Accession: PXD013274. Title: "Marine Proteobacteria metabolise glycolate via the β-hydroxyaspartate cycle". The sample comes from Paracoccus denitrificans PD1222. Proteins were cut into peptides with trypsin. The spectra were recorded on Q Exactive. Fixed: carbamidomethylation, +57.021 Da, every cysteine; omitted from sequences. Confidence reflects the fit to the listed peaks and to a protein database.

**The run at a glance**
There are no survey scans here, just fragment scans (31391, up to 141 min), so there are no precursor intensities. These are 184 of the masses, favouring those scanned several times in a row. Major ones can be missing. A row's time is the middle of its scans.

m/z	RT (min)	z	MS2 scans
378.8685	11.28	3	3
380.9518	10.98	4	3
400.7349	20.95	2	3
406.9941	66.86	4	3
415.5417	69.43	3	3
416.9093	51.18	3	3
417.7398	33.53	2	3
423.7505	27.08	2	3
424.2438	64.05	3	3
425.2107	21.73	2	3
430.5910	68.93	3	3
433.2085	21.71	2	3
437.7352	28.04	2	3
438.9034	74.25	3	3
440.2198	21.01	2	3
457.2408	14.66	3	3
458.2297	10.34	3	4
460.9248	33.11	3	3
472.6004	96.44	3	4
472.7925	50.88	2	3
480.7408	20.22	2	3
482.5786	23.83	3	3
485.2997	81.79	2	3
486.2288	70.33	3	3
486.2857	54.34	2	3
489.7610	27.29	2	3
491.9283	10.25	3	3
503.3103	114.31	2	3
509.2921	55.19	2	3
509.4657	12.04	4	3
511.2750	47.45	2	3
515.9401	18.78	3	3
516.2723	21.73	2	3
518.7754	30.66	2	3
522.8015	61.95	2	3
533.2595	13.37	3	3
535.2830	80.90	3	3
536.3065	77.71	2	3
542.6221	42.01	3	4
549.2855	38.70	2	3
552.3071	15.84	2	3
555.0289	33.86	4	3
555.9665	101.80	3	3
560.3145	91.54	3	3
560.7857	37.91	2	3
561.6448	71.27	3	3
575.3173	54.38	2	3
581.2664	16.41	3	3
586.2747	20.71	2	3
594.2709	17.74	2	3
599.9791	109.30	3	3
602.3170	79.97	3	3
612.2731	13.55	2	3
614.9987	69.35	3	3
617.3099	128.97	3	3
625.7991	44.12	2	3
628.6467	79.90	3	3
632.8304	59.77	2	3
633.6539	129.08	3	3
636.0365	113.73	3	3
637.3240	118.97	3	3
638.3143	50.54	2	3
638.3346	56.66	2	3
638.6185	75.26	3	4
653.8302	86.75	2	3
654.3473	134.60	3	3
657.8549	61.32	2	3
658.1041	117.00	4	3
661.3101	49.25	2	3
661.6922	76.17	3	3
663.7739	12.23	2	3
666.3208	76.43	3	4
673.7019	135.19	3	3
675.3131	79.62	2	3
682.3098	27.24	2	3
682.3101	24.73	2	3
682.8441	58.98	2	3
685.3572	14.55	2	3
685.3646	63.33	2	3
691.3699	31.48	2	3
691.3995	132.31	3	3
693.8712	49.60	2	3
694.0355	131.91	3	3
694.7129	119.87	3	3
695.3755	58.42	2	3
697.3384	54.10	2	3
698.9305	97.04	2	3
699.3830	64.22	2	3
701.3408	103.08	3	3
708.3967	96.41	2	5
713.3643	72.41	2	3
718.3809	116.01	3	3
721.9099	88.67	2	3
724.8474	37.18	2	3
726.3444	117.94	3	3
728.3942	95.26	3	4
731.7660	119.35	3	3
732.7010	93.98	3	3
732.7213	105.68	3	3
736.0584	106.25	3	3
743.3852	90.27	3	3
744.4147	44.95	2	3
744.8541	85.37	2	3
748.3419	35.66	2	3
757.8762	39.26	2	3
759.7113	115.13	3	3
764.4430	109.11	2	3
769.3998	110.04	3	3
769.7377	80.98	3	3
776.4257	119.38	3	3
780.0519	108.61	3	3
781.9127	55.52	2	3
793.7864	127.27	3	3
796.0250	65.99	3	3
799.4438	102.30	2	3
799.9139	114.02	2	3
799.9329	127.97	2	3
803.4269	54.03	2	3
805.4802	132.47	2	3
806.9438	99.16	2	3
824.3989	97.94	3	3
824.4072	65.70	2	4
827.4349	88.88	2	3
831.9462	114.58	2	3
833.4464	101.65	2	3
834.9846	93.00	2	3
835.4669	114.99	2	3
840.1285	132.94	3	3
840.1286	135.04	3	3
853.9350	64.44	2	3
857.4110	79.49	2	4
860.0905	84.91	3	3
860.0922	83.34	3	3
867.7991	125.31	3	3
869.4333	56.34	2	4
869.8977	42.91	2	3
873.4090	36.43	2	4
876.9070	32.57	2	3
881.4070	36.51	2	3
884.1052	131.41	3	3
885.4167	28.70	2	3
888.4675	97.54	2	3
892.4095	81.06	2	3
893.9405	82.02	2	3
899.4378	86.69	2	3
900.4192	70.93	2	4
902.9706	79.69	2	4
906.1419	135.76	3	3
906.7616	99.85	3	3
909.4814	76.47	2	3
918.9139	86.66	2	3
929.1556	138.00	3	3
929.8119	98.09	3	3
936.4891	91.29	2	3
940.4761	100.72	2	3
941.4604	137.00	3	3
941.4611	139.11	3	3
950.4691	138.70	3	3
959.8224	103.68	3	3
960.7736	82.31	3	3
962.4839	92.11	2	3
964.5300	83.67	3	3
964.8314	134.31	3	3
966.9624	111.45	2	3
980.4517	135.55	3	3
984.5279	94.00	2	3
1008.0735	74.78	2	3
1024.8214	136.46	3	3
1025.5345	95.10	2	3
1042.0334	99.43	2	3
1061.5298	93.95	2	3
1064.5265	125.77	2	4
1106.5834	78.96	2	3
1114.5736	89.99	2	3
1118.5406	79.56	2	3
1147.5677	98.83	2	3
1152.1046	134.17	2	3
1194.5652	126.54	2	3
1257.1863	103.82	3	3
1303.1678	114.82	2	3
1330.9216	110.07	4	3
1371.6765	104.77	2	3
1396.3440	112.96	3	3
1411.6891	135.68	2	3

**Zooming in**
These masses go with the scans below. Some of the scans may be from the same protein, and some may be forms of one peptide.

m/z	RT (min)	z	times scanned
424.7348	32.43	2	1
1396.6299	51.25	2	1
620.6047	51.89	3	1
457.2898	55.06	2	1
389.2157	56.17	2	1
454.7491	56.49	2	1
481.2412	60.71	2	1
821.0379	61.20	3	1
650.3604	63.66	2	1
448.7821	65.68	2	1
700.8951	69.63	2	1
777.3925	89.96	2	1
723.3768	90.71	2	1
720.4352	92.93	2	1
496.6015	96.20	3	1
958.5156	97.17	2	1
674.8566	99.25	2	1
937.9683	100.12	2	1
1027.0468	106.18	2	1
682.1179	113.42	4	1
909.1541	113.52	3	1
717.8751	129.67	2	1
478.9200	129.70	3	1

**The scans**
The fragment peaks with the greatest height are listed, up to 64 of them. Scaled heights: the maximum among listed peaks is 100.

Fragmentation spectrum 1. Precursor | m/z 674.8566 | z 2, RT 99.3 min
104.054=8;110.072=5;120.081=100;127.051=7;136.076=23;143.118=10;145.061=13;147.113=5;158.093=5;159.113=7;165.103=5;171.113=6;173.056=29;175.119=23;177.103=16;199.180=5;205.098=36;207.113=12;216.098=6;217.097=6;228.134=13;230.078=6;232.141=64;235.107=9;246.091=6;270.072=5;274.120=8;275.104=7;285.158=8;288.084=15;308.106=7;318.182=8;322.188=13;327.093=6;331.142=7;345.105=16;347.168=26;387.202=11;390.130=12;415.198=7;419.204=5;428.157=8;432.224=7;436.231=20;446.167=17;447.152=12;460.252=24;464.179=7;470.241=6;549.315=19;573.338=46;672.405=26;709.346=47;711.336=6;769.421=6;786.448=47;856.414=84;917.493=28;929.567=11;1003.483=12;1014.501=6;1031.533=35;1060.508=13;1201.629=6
Putative IDs:
1. FGLNMNVLIDGR 99%
Protein: DNA topoisomerase 4 subunit A (parC, A1B539)
Fragment ions: 104.054 imm. M | 120.081 imm. F | 143.118 internal GL-CO | 158.093 y1-NH3 | 171.113 internal GL | 175.119 y1 | 177.103 a2 | 205.098 b2 | 228.134 internal LN | 232.141 y2 | 246.091 internal NM | 285.158 internal GLN | 318.182 b3 | 347.168 y3 | 415.198 b4-NH3 | 432.224 b4 | 460.252 y4 | 573.338 y5 | 672.405 y6 | 769.421 y7-NH3 | 786.448 y7 | 917.493 y8 | 1014.501 y9-NH3 | 1031.533 y9 | 1201.629 y11
Probably co-isolated: DGDGFFCLNFR/2 at m/z 674.29, with 173.056 b2 | 288.084 b3 | 322.188 y2 | 345.105 b4 | 436.231 y3 | 549.315 y4 | 709.346 y5 | 856.414 y6 | 1003.483 y7 | 1060.508 y8

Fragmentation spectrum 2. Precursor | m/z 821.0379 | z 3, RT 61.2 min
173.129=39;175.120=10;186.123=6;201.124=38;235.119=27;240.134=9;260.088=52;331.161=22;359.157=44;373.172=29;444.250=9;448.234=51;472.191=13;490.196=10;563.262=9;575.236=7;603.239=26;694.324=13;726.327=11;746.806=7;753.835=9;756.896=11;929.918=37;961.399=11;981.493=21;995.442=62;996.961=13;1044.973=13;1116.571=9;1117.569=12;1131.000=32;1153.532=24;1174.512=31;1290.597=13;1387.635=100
Putative IDs:
1. ISGDVMGNYHPHGDAAIYDAMAR 99%
Protein: DNA topoisomerase 4 subunit A (parC, A1B539)
Fragment ions: 173.129 a2 | 175.120 y1 | 201.124 b2 | 235.119 internal HP | 240.134 b3-H2O | 260.088 internal SGD | 359.157 internal SGDV | 373.172 b4 | 448.234 y4 | 472.191 internal GNYH | 563.262 y5 | 694.324 y13++ | 726.327 y6 | 929.918 y17++ | 981.493 y9 | 995.442 y18++ | 1044.973 y19++ | 1131.000 y21++ | 1153.532 y11 | 1174.512 y22++ | 1290.597 y12 | 1387.635 y13

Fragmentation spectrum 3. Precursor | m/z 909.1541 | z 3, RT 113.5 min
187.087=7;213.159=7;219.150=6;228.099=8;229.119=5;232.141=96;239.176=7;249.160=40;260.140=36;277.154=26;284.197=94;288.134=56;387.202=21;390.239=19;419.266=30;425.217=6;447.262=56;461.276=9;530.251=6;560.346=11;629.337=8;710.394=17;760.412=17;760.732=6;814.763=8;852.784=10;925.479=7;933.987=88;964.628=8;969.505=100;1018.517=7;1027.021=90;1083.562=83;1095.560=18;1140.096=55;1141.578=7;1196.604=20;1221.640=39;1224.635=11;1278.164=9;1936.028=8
Putative IDs:
1. AVLYILDAPHLFDRPGGIYLGPDGR 90%
Protein: Glycogen synthase (glgA, A1BAE6)
Fragment ions: 213.159 internal VL | 229.119 internal LD | 232.141 y2 | 249.160 internal LY-CO | 277.154 internal LY | 284.197 b3 | 390.239 internal LYI | 419.266 a4 | 447.262 b4 | 560.346 b5 | 629.337 y12++ | 814.763 y22+++ | 925.479 y17-NH3++ | 933.987 y17++ | 969.505 y18++ | 1018.517 y19-NH3++ | 1027.021 y19++ | 1083.562 y20++ | 1140.096 y21++ | 1221.640 y22++ | 1278.164 y23++

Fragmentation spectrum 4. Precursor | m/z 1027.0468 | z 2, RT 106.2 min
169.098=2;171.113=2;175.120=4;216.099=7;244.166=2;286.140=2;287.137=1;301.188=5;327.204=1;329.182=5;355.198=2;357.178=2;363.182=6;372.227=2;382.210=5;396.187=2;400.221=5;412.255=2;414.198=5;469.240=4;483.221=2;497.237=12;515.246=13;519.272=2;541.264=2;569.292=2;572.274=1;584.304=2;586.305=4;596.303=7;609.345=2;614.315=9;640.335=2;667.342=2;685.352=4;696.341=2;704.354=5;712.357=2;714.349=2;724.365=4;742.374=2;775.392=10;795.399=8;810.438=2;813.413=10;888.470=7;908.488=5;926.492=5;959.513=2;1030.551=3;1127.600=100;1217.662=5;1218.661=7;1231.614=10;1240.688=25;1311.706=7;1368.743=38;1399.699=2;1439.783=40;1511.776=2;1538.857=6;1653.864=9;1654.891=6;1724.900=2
Putative IDs:
1. TGGLADVAGALPAALAGQGVGMR 99%
Protein: Glycogen synthase (glgA, A1BAE6)
Fragment ions: 169.098 internal PA | 171.113 internal GL | 175.120 y1 | 216.099 b3 | 286.140 internal ADV | 301.188 a4 | 327.204 internal AALA | 329.182 b4 | 357.178 internal GLAD | 363.182 y3 | 372.227 a5 | 382.210 b5-H2O | 400.221 b5 | 497.237 b6-H2O | 515.246 b6 | 519.272 y5 | 596.303 b7-H2O | 614.315 b7 | 667.342 b8-H2O | 685.352 b8 | 704.354 y7 | 724.365 b9-H2O | 742.374 b9 | 775.392 y8 | 795.399 b10-H2O | 813.413 b10 | 888.470 y9 | 908.488 b11-H2O | 926.492 b11 | 959.513 y10 | 1030.551 y11 | 1127.600 y12 | 1240.688 y13 | 1311.706 y14 | 1368.743 y15 | 1439.783 y16 | 1538.857 y17 | 1653.864 y18 | 1724.900 y19

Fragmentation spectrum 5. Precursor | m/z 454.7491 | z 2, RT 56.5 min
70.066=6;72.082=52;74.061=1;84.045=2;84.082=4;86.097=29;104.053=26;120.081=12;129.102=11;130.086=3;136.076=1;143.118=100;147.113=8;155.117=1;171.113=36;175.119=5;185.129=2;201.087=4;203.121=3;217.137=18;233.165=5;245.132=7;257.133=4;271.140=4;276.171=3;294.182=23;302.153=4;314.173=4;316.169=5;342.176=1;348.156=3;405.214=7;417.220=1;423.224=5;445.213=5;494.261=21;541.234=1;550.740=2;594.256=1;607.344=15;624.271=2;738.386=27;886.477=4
Putative IDs:
1. AVMIAEFK 99%
Protein: DNA topoisomerase 4 subunit A (parC, A1B539)
Fragment ions: 72.082 imm. V | 84.045 imm. E-H2O | 84.082 imm. K-NH3 | 86.097 imm. L/I | 104.053 imm. M | 120.081 imm. F | 129.102 y1-H2O | 130.086 y1-NH3 | 143.118 a2 | 147.113 y1 | 171.113 b2 | 185.129 internal IA | 201.087 internal AE | 217.137 internal MI-CO | 245.132 internal MI | 276.171 y2-H2O | 294.182 y2 | 302.153 b3 | 314.173 internal IAE | 316.169 internal MIA | 348.156 internal AEF | 405.214 y3-H2O | 423.224 y3 | 445.213 internal MIAE | 494.261 y4 | 607.344 y5 | 738.386 y6

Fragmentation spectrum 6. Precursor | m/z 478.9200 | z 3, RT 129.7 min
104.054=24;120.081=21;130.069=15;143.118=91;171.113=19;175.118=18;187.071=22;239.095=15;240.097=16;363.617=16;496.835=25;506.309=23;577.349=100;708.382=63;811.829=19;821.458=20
Putative IDs:
1. AVDAEQLMAALFR 99%
Protein: DNA topoisomerase 4 subunit A (parC, A1B539)
Fragment ions: 104.054 imm. M | 120.081 imm. F | 143.118 a2 | 171.113 b2 | 175.118 y1 | 187.071 internal DA | 506.309 y4 | 577.349 y5 | 708.382 y6 | 821.458 y7

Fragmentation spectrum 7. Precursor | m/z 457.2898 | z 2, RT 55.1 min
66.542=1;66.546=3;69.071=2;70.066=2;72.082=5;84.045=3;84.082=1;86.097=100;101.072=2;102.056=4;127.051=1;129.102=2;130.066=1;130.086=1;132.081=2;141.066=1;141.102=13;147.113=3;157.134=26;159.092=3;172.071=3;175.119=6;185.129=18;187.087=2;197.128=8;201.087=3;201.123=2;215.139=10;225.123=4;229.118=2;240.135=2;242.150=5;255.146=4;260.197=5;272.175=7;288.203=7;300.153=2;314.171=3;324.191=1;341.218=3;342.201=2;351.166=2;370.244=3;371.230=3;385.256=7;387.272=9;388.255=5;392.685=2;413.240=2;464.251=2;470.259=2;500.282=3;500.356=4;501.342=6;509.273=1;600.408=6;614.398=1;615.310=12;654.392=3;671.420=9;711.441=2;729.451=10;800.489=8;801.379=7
Putative IDs:
1. LAEVIQLK 99%
Protein: DNA topoisomerase 4 subunit A (parC, A1B539)
Fragment ions: 72.082 imm. V | 84.045 imm. E-H2O | 84.082 imm. K-NH3 | 86.097 imm. L/I | 101.072 imm. Q | 102.056 imm. E | 129.102 y1-H2O | 130.086 y1-NH3 | 147.113 y1 | 157.134 a2 | 185.129 b2 | 201.087 internal AE | 201.123 internal EV-CO | 229.118 internal EV | 242.150 internal IQ | 260.197 y2 | 314.171 b3 | 324.191 internal EVI-H2O | 341.218 internal VIQ | 342.201 internal EVI | 370.244 y3-H2O | 371.230 y3-NH3 | 388.255 y3 | 413.240 b4 | 470.259 internal EVIQ | 501.342 y4 | 600.408 y5 | 711.441 y6-H2O | 729.451 y6 | 800.489 y7
Probably co-isolated: ELGNIVLR/2 at m/z 457.28, with 175.119 y1 | 288.203 y2 | 300.153 b3 | 387.272 y3 | 500.356 y4 | 614.398 y5 | 671.420 y6

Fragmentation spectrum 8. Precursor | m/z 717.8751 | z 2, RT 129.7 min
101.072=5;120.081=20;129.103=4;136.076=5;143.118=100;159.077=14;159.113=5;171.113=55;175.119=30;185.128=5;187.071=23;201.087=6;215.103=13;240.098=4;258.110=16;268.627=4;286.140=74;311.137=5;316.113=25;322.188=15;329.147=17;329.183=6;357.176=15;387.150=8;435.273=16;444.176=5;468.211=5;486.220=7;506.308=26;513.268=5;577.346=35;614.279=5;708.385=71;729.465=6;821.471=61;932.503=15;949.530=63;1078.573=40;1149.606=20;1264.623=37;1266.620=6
The same neutral mass as scan 6, at another charge and at about the same time. Shared peaks include scan 6's b2, y1, y4, y5, y6 and y7.
Putative IDs:
1. AVDAEQLMAALFR 99%
Protein: DNA topoisomerase 4 subunit A (parC, A1B539)
Fragment ions: 101.072 imm. Q | 120.081 imm. F | 143.118 a2 | 159.077 internal DA-CO | 171.113 b2 | 175.119 y1 | 185.128 internal AL | 187.071 internal DA | 201.087 internal AE | 215.103 internal VD | 240.098 internal EQ-H2O | 258.110 internal EQ | 286.140 b3 | 311.137 internal AEQ-H2O | 316.113 internal DAE | 322.188 y2 | 329.147 internal AEQ | 329.183 a4 | 357.176 b4 | 435.273 y3 | 444.176 internal DAEQ | 468.211 b5-H2O | 486.220 b5 | 506.308 y4 | 577.346 y5 | 614.279 b6 | 708.385 y6 | 821.471 y7 | 932.503 y8-NH3 | 949.530 y8 | 1078.573 y9 | 1149.606 y10

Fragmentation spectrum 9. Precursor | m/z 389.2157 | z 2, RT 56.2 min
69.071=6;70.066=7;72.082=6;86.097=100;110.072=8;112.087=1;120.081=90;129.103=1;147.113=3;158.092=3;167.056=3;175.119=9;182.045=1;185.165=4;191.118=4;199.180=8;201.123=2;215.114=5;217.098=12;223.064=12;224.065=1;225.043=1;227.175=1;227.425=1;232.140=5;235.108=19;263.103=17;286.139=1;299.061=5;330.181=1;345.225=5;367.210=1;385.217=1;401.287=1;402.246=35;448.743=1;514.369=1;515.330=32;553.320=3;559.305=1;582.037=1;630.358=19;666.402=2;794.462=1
Putative IDs:
1. FDIGLGR 99%
Protein: Methylenetetrahydromethanopterin reductase (Pden_1120, A1B134)
Fragment ions: 86.097 imm. L/I | 112.087 imm. R-NH3 | 120.081 imm. F | 158.092 y1-NH3 | 175.119 y1 | 215.114 y2-NH3 | 232.140 y2 | 235.108 a2 | 263.103 b2 | 286.139 internal DIG | 345.225 y3 | 385.217 y4-NH3 | 402.246 y4 | 515.330 y5 | 630.358 y6

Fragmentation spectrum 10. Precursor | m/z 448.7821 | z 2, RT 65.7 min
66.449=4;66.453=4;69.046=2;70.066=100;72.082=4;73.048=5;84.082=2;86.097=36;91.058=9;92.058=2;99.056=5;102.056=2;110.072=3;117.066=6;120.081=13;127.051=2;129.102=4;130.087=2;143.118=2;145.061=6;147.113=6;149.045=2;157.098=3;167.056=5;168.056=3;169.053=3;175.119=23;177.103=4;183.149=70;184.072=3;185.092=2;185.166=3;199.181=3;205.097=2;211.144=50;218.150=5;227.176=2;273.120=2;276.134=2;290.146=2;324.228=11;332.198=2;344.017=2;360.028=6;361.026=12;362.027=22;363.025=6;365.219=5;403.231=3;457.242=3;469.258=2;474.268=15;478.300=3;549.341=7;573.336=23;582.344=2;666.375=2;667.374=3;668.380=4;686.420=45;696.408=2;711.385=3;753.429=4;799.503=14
Putative IDs:
1. PLLVALDR 90%
Fragment ions: 70.066 imm. P | 72.082 imm. V | 86.097 imm. L/I | 175.119 y1 | 183.149 a2 | 199.181 internal LL-CO | 211.144 b2 | 227.176 internal LL | 273.120 y2-NH3 | 290.146 y2 | 324.228 b3 | 403.231 y3 | 457.242 y4-NH3 | 474.268 y4 | 573.336 y5 | 686.420 y6 | 799.503 y7
Probably co-isolated: GSGFAIFAK/2 at m/z 449.25, with 145.061 b2 | 147.113 y1 | 218.150 y2 | 365.219 y3 | 478.300 y4 | 549.341 y5 | 696.408 y6 | 753.429 y7

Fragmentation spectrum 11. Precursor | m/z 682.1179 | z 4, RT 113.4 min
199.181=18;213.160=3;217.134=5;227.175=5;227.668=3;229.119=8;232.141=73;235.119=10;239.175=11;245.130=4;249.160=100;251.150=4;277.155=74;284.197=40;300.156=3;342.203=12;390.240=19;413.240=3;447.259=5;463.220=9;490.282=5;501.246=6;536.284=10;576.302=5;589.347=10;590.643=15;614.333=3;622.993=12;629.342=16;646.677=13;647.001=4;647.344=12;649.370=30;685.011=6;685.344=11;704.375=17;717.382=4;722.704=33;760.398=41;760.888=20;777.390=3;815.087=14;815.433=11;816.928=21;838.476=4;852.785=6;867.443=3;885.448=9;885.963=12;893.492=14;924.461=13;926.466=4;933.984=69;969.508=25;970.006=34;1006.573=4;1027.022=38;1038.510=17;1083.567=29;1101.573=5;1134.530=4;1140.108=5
The same neutral mass as scan 3, at another charge and at about the same time. Shared peaks include that scan's b4, y2, y12++, y17++, y18++, y19++, y20++ and y21++.
Putative IDs:
1. AVLYILDAPHLFDRPGGIYLGPDGR 99%
Protein: Glycogen synthase (glgA, A1BAE6)
Fragment ions: 199.181 internal IL-CO | 213.160 internal VL | 227.175 internal IL | 229.119 internal LD | 232.141 y2 | 235.119 internal PH | 249.160 internal LY-CO | 251.150 internal HL | 277.155 internal LY | 284.197 b3 | 300.156 internal LDA | 342.203 internal ILD | 390.240 internal LYI | 413.240 internal ILDA | 447.259 b4 | 501.246 y5 | 590.643 y16+++ | 614.333 y6 | 622.993 y17+++ | 629.342 y12++ | 646.677 y18+++ | 685.011 y19+++ | 685.344 y19+++ M+1 | 722.704 y20+++ | 760.398 y14++ | 777.390 y7 | 816.928 y15++ | 885.448 y16++ | 933.984 y17++ | 969.508 y18++ | 970.006 y18++ M+1 | 1027.022 y19++ | 1083.567 y20++ | 1101.573 y11 | 1140.108 y21++

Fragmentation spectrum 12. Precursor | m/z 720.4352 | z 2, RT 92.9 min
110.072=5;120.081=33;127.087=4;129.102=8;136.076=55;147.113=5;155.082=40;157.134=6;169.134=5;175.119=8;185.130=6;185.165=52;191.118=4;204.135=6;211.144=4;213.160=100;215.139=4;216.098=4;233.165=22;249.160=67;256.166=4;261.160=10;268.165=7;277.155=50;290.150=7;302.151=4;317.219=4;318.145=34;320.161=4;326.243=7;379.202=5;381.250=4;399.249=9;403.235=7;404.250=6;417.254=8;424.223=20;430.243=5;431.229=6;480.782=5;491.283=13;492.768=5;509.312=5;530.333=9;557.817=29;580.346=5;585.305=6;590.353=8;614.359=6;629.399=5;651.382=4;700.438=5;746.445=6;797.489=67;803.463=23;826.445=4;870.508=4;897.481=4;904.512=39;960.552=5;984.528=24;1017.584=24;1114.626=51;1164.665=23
Putative IDs:
1. VLLPGYPAVLGAAAK 99%
Protein: Glycogen synthase (glgA, A1BAE6)
Fragment ions: 127.087 internal PG-CO | 129.102 y1-H2O | 136.076 imm. Y | 147.113 y1 | 155.082 internal PG | 185.165 a2 | 211.144 internal LP | 213.160 b2 | 268.165 internal LPG | 318.145 internal PGY | 326.243 b3 | 381.250 internal LLPG | 399.249 y9++ | 431.229 internal LPGY | 480.782 y10++ | 509.312 internal PAVLGA | 530.333 y6 | 557.817 y12++ | 585.305 internal PGYPAV | 614.359 y13++ | 629.399 y7 | 700.438 y8 | 797.489 y9 | 960.552 y10 | 1114.626 y12
Probably co-isolated: YIFITGGVVSSLGK/2 at m/z 720.91, with 204.135 y2 | 277.155 b2 | 317.219 y3 | 404.250 y4 | 424.223 b3 | 491.283 y5 | 590.353 y6 | 746.445 y8 | 803.463 y9 | 904.512 y10 | 1164.665 y12

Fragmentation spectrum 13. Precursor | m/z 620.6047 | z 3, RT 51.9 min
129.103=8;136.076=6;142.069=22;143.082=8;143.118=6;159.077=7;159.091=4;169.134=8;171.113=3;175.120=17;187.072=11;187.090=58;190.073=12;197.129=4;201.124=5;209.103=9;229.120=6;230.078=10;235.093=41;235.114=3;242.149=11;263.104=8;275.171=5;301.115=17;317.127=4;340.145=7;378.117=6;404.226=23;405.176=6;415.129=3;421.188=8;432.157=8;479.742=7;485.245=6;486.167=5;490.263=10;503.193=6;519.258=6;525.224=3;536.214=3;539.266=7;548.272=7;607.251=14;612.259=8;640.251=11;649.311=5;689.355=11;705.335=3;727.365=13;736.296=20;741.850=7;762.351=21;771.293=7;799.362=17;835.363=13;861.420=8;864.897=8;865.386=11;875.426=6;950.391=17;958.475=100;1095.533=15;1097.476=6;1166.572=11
Putative IDs:
1. MMDNAMAHPVGWDASAR 99%
Protein: Glycogen synthase (glgA, A1BAE6)
Fragment ions: 159.077 internal AS | 159.091 imm. W | 169.134 internal PV-CO | 175.120 y1 | 187.072 internal DA | 197.129 internal PV | 209.103 internal AH | 230.078 internal DN | 235.093 a2 | 301.115 internal DNA | 317.127 internal NAM | 340.145 internal MAH | 378.117 b3 | 404.226 y4 | 432.157 internal MDNA | 479.742 y9++ | 519.258 y5 | 539.266 y10-H2O++ | 548.272 y10++ | 649.311 y12++ | 705.335 y6 | 741.850 y14++ | 762.351 y7 | 799.362 y15++ | 861.420 y8 | 958.475 y9 | 1095.533 y10 | 1166.572 y11
Probably co-isolated: LQWDQGEEGEAQTNAGK/3 at m/z 620.95, with 242.149 b2 | 275.171 y3 | 490.263 y5 | 689.355 y7 | 875.426 y9

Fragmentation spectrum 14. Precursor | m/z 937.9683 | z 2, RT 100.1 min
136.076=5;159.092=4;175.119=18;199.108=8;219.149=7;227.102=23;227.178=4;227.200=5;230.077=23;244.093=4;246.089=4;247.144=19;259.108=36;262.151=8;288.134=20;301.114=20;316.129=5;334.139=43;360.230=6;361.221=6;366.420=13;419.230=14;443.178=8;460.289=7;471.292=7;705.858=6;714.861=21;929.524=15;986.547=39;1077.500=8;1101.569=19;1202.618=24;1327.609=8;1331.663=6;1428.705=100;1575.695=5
Putative IDs:
1. EFGLPETDGPLCVVVSR 99%
Protein: Glycogen synthase (glgA, A1BAE6)
Fragment ions: 175.119 y1 | 199.108 internal PE-CO | 227.102 internal PE | 259.108 b2-H2O | 262.151 y2 | 316.129 b3-H2O | 334.139 b3 | 361.221 y3 | 443.178 internal PETD | 460.289 y4 | 705.858 y13-H2O++ | 714.861 y13++ | 929.524 y8 | 986.547 y9 | 1101.569 y10 | 1202.618 y11 | 1331.663 y12 | 1428.705 y13

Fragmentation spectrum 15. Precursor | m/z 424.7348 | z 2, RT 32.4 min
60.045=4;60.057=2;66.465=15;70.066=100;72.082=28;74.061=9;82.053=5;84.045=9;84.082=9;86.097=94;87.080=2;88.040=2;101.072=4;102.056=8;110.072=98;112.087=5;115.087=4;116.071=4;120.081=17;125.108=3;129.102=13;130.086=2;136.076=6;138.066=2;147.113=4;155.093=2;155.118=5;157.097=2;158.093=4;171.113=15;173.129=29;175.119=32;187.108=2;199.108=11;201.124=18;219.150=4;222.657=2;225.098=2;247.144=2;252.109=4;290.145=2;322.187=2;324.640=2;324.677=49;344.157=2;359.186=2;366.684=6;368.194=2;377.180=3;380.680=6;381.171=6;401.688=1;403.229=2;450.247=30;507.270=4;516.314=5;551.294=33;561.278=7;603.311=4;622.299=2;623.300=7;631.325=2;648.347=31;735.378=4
Putative IDs:
1. LSPTGAFR 99%
Protein: DNA topoisomerase 4 subunit A (parC, A1B539)
Fragment ions: 60.045 imm. S | 70.066 imm. P | 74.061 imm. T | 86.097 imm. L/I | 112.087 imm. R-NH3 | 120.081 imm. F | 158.093 y1-NH3 | 171.113 internal PT-CO | 173.129 a2 | 175.119 y1 | 199.108 internal PT | 201.124 b2 | 322.187 y2 | 324.677 y6++ | 359.186 y7-H2O++ | 368.194 y7++ | 377.180 internal TGAF | 450.247 y4 | 551.294 y5 | 631.325 y6-NH3 | 648.347 y6 | 735.378 y7

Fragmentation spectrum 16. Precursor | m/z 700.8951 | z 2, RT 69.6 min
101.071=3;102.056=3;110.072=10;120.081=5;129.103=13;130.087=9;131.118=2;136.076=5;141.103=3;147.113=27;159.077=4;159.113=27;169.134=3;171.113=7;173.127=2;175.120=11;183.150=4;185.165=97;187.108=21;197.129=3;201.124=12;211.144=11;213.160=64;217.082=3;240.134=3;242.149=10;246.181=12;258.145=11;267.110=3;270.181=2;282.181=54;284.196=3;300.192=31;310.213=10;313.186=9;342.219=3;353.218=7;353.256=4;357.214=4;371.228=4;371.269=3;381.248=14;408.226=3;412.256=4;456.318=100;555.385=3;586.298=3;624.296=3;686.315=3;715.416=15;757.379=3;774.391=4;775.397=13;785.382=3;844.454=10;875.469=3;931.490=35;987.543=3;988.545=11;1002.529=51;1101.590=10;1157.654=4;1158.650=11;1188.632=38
Putative IDs:
1. VLSVASECVPLVK 99%
Protein: Glycogen synthase (glgA, A1BAE6)
Fragment ions: 102.056 imm. E | 129.103 y1-H2O | 130.087 y1-NH3 | 147.113 y1 | 159.077 internal AS | 159.113 internal SV-CO | 169.134 internal VP-CO | 171.113 internal VA | 173.127 internal LS-CO | 183.150 internal PL-CO | 185.165 a2 | 187.108 internal SV | 197.129 internal VP | 201.124 internal LS | 211.144 internal PL | 213.160 b2 | 217.082 internal SE | 240.134 internal SVA-H2O | 246.181 y2 | 258.145 internal SVA | 282.181 b3-H2O | 300.192 b3 | 310.213 internal VPL | 371.228 internal LSVA | 381.248 b4-H2O | 456.318 y4 | 555.385 y5 | 586.298 y11-NH3++ | 715.416 y6 | 844.454 y7 | 931.490 y8 | 1002.529 y9 | 1101.590 y10 | 1188.632 y11

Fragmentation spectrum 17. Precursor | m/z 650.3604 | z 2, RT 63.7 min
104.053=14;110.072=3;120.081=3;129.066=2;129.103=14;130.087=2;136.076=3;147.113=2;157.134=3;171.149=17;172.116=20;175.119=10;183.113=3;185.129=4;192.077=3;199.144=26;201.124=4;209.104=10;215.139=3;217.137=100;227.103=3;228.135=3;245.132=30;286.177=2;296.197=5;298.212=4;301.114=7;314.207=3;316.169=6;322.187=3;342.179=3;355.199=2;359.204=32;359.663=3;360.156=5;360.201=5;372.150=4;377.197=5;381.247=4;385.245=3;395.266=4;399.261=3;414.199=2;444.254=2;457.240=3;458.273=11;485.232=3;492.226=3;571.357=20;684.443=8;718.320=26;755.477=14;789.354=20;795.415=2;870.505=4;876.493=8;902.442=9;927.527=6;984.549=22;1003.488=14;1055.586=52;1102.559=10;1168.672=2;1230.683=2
Putative IDs:
1. MIAGGDAILVPSR 99%
Protein: Glycogen synthase (glgA, A1BAE6)
Fragment ions: 104.053 imm. M | 129.066 internal AG | 157.134 internal IA-CO | 175.119 y1 | 185.129 internal IA | 217.137 a2 | 245.132 b2 | 301.114 internal AGGD | 316.169 b3 | 342.179 y3-NH3 | 359.204 y3 | 458.273 y4 | 571.357 y5 | 684.443 y6 | 755.477 y7 | 870.505 y8 | 927.527 y9 | 984.549 y10 | 1055.586 y11 | 1168.672 y12
Probably co-isolated: VVVTLAPEDMAR/2 at m/z 650.85, with 199.144 b2 | 298.212 b3 | 377.197 y3 | 399.261 b4 | 492.226 y4 | 718.320 y6 | 789.354 y7 | 902.442 y8 | 1003.488 y9 | 1102.559 y10

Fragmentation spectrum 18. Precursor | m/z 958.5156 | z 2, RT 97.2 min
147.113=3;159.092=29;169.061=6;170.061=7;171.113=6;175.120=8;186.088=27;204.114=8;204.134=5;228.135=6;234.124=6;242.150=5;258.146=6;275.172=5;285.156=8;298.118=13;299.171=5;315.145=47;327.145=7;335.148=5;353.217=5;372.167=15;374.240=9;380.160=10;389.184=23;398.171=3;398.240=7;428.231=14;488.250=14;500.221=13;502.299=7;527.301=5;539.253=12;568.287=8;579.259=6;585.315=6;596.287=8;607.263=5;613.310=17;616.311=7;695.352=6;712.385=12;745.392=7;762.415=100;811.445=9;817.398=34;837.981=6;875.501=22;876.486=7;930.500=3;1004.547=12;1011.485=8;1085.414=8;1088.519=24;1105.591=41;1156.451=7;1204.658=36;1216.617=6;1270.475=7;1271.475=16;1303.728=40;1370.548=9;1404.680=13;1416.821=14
Putative IDs:
1. GQWQIVVTEIPYQVQK 99%
Protein: DNA topoisomerase 4 subunit A (parC, A1B539)
Fragment ions: 147.113 y1 | 159.092 imm. W | 169.061 b2-NH3 | 186.088 b2 | 228.135 internal QV | 242.150 internal QI | 258.146 y2-NH3 | 275.172 y2 | 315.145 internal QW | 372.167 b3 | 374.240 y3 | 389.184 internal PYQ | 428.231 internal WQI | 488.250 internal PYQV | 500.221 b4 | 502.299 y4 | 527.301 internal WQIV | 585.315 a5 | 596.287 b5-NH3 | 613.310 b5 | 616.311 internal PYQVQ | 695.352 b6-NH3 | 712.385 b6 | 745.392 y6-NH3 | 762.415 y6 | 811.445 b7 | 875.501 y7 | 1004.547 y8 | 1105.591 y9 | 1204.658 y10 | 1303.728 y11 | 1416.821 y12

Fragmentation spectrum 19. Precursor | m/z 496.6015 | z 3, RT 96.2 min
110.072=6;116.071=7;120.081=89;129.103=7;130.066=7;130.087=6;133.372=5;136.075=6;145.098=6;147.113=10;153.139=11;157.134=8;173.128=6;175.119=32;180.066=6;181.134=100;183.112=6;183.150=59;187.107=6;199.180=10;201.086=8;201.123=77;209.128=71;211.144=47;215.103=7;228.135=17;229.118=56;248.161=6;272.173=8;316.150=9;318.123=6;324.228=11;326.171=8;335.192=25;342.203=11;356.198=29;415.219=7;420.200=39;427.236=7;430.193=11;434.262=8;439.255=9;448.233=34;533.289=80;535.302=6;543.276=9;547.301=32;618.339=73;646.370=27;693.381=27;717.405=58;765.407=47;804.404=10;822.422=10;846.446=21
Putative IDs:
1. LSDVQVEAILNMR 99%
Protein: DNA topoisomerase 4 subunit A (parC, A1B539)
Fragment ions: 173.128 a2 | 175.119 y1 | 183.112 b2-H2O | 201.123 b2 | 316.150 b3 | 415.219 b4 | 420.200 y3 | 430.193 internal SDVQ | 533.289 y4 | 543.276 b5 | 646.370 y5 | 717.405 y6 | 846.446 y7

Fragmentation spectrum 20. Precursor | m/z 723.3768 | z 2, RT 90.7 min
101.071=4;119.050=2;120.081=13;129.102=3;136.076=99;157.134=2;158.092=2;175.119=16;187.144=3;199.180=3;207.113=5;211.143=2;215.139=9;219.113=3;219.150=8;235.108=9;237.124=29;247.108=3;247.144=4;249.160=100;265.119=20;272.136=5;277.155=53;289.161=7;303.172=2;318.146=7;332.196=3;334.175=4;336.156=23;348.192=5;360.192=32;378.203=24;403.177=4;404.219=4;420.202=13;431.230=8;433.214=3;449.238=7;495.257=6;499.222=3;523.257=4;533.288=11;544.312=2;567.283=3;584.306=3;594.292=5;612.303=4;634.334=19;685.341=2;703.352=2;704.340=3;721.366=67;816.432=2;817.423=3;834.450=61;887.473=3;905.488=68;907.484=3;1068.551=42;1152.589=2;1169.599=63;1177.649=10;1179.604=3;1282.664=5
Putative IDs:
1. YLTYALSTIMNR 99%
Protein: DNA topoisomerase 4 subunit A (parC, A1B539)
Fragment ions: 136.076 imm. Y | 158.092 y1-NH3 | 175.119 y1 | 187.144 internal LT-CO | 207.113 internal YA-CO | 215.139 internal LT | 235.108 internal YA | 237.124 internal TY-CO | 247.108 internal TY-H2O | 249.160 a2 | 265.119 internal TY | 272.136 y2-NH3 | 277.155 b2 | 289.161 y2 | 318.146 internal TYA-H2O | 336.156 internal TYA | 348.192 internal YAL | 360.192 b3-H2O | 378.203 b3 | 403.177 y3-NH3 | 420.202 y3 | 433.214 internal STIM | 449.238 internal LTYA | 523.257 b4-H2O | 533.288 y4 | 584.306 a5 | 594.292 b5-H2O | 612.303 b5 | 634.334 y5 | 703.352 y6-H2O | 704.340 y6-NH3 | 721.366 y6 | 817.423 y7-NH3 | 834.450 y7 | 887.473 y8-H2O | 905.488 y8 | 1068.551 y9 | 1169.599 y10

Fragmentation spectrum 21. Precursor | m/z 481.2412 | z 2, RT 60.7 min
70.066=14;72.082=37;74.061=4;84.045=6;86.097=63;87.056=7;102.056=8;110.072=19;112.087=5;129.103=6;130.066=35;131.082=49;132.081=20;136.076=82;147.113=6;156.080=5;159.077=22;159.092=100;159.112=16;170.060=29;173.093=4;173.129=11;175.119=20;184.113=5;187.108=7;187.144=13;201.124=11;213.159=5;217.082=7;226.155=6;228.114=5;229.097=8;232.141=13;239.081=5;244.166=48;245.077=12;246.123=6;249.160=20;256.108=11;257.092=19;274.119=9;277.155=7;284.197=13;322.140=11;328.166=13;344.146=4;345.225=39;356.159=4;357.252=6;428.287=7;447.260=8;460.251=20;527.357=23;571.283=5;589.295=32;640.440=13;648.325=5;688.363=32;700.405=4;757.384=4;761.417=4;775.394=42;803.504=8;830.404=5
Putative IDs:
1. WSVEDLGR 99%
Protein: DNA topoisomerase 4 subunit A (parC, A1B539)
Fragment ions: 72.082 imm. V | 84.045 imm. E-H2O | 86.097 imm. L/I | 102.056 imm. E | 112.087 imm. R-NH3 | 159.092 imm. W | 175.119 y1 | 232.141 y2 | 246.123 a2 | 256.108 b2-H2O | 274.119 b2 | 344.146 internal VED | 345.225 y3 | 460.251 y4 | 571.283 y5-H2O | 589.295 y5 | 688.363 y6 | 757.384 y7-H2O | 775.394 y7

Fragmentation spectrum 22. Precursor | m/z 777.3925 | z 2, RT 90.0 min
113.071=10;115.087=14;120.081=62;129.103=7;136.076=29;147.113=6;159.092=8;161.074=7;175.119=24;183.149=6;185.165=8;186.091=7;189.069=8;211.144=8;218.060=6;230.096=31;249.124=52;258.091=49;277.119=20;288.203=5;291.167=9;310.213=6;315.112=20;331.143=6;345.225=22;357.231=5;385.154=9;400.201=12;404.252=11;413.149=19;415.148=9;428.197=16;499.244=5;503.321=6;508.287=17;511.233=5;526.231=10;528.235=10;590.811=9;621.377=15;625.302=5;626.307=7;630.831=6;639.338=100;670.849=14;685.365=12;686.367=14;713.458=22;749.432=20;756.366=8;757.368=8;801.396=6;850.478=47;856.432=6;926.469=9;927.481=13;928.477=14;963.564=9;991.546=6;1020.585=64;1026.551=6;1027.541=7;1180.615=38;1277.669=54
Putative IDs:
1. FEPCGLTQLYGLR 99%
Protein: Glycogen synthase (glgA, A1BAE6)
Fragment ions: 120.081 imm. F | 136.076 imm. Y | 175.119 y1 | 218.060 internal CG | 230.096 internal PC-CO | 249.124 a2 | 258.091 internal PC | 277.119 b2 | 288.203 y2 | 315.112 internal PCG | 331.143 internal CGL | 345.225 y3 | 428.197 internal PCGL | 508.287 y4 | 590.811 y10++ | 621.377 y5 | 639.338 y11++ | 749.432 y6 | 850.478 y7 | 963.564 y8 | 1020.585 y9 | 1180.615 y10 | 1277.669 y11
Probably co-isolated: GMVDGEAFEGGSAEDYPLVLGSK/3 at m/z 776.69, with 147.113 y1 | 189.069 b2 | 291.167 y3 | 404.252 y4 | 503.321 y5 | 713.458 y7 | 991.546 y9

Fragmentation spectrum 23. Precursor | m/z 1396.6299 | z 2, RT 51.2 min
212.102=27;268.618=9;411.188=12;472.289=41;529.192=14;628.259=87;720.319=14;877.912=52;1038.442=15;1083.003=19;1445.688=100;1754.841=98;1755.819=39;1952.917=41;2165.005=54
Putative IDs:
1. SDDPNVPDPTPPDPSQDQTTSEPLSR 60%
2. other 40%
Protein: DNA topoisomerase 4 subunit A (parC, A1B539), if the peptide is right
Fragment ions: 212.102 internal PN | 411.188 internal PDPT | 472.289 y4 | 529.192 b5 | 628.259 b6 | 877.912 y16++ | 1038.442 b10 | 1083.003 y20++ | 1445.688 y13 | 1754.841 y16 | 1952.917 y18 | 2165.005 y20

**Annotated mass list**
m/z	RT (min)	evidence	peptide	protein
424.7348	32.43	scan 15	LSPTGAFR	parC
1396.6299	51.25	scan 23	SDDPNVPDPTPPDPSQDQTTSEPLSR (uncertain)	parC, if the peptide is right
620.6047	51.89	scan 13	MMDNAMAHPVGWDASAR	glgA
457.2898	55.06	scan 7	LAEVIQLK	parC
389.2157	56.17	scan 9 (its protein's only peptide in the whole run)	FDIGLGR	Methylenetetrahydromethanopterin reductase (A1B134) (rests on one peptide)
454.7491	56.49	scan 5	AVMIAEFK	parC
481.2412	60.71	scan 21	WSVEDLGR	parC
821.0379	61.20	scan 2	ISGDVMGNYHPHGDAAIYDAMAR	parC
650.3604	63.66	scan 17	MIAGGDAILVPSR	glgA
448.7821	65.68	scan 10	PLLVALDR	-
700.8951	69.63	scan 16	VLSVASECVPLVK	glgA
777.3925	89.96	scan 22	FEPCGLTQLYGLR	glgA
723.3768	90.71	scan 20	YLTYALSTIMNR	parC
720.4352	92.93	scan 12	VLLPGYPAVLGAAAK	glgA
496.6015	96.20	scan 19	LSDVQVEAILNMR	parC
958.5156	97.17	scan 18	GQWQIVVTEIPYQVQK	parC
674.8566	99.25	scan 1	FGLNMNVLIDGR	parC
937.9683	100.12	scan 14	EFGLPETDGPLCVVVSR	glgA
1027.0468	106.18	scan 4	TGGLADVAGALPAALAGQGVGMR	glgA
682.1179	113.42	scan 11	AVLYILDAPHLFDRPGGIYLGPDGR	glgA
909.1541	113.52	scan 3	AVLYILDAPHLFDRPGGIYLGPDGR	glgA
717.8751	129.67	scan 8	AVDAEQLMAALFR	parC
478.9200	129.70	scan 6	AVDAEQLMAALFR	parC

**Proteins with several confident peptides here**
- Scans 1, 2, 5, 6, 7, 8, 15, 18, 19, 20 and 21: 10 peptides of DNA topoisomerase 4 subunit A (parC, A1B539). These scans cover residues 33-44, 69-76, 81-103, 259-282, 289-296, 322-334, 342-353 and 418-438 of its 747 residues. Scan 23 may belong here too.
- Scans 3, 4, 11, 12, 13, 14, 16, 17 and 22: 8 peptides of Glycogen synthase (glgA, A1BAE6). These scans cover residues 4-54, 79-103, 274-290, 352-377 and 440-456 of its 467 residues.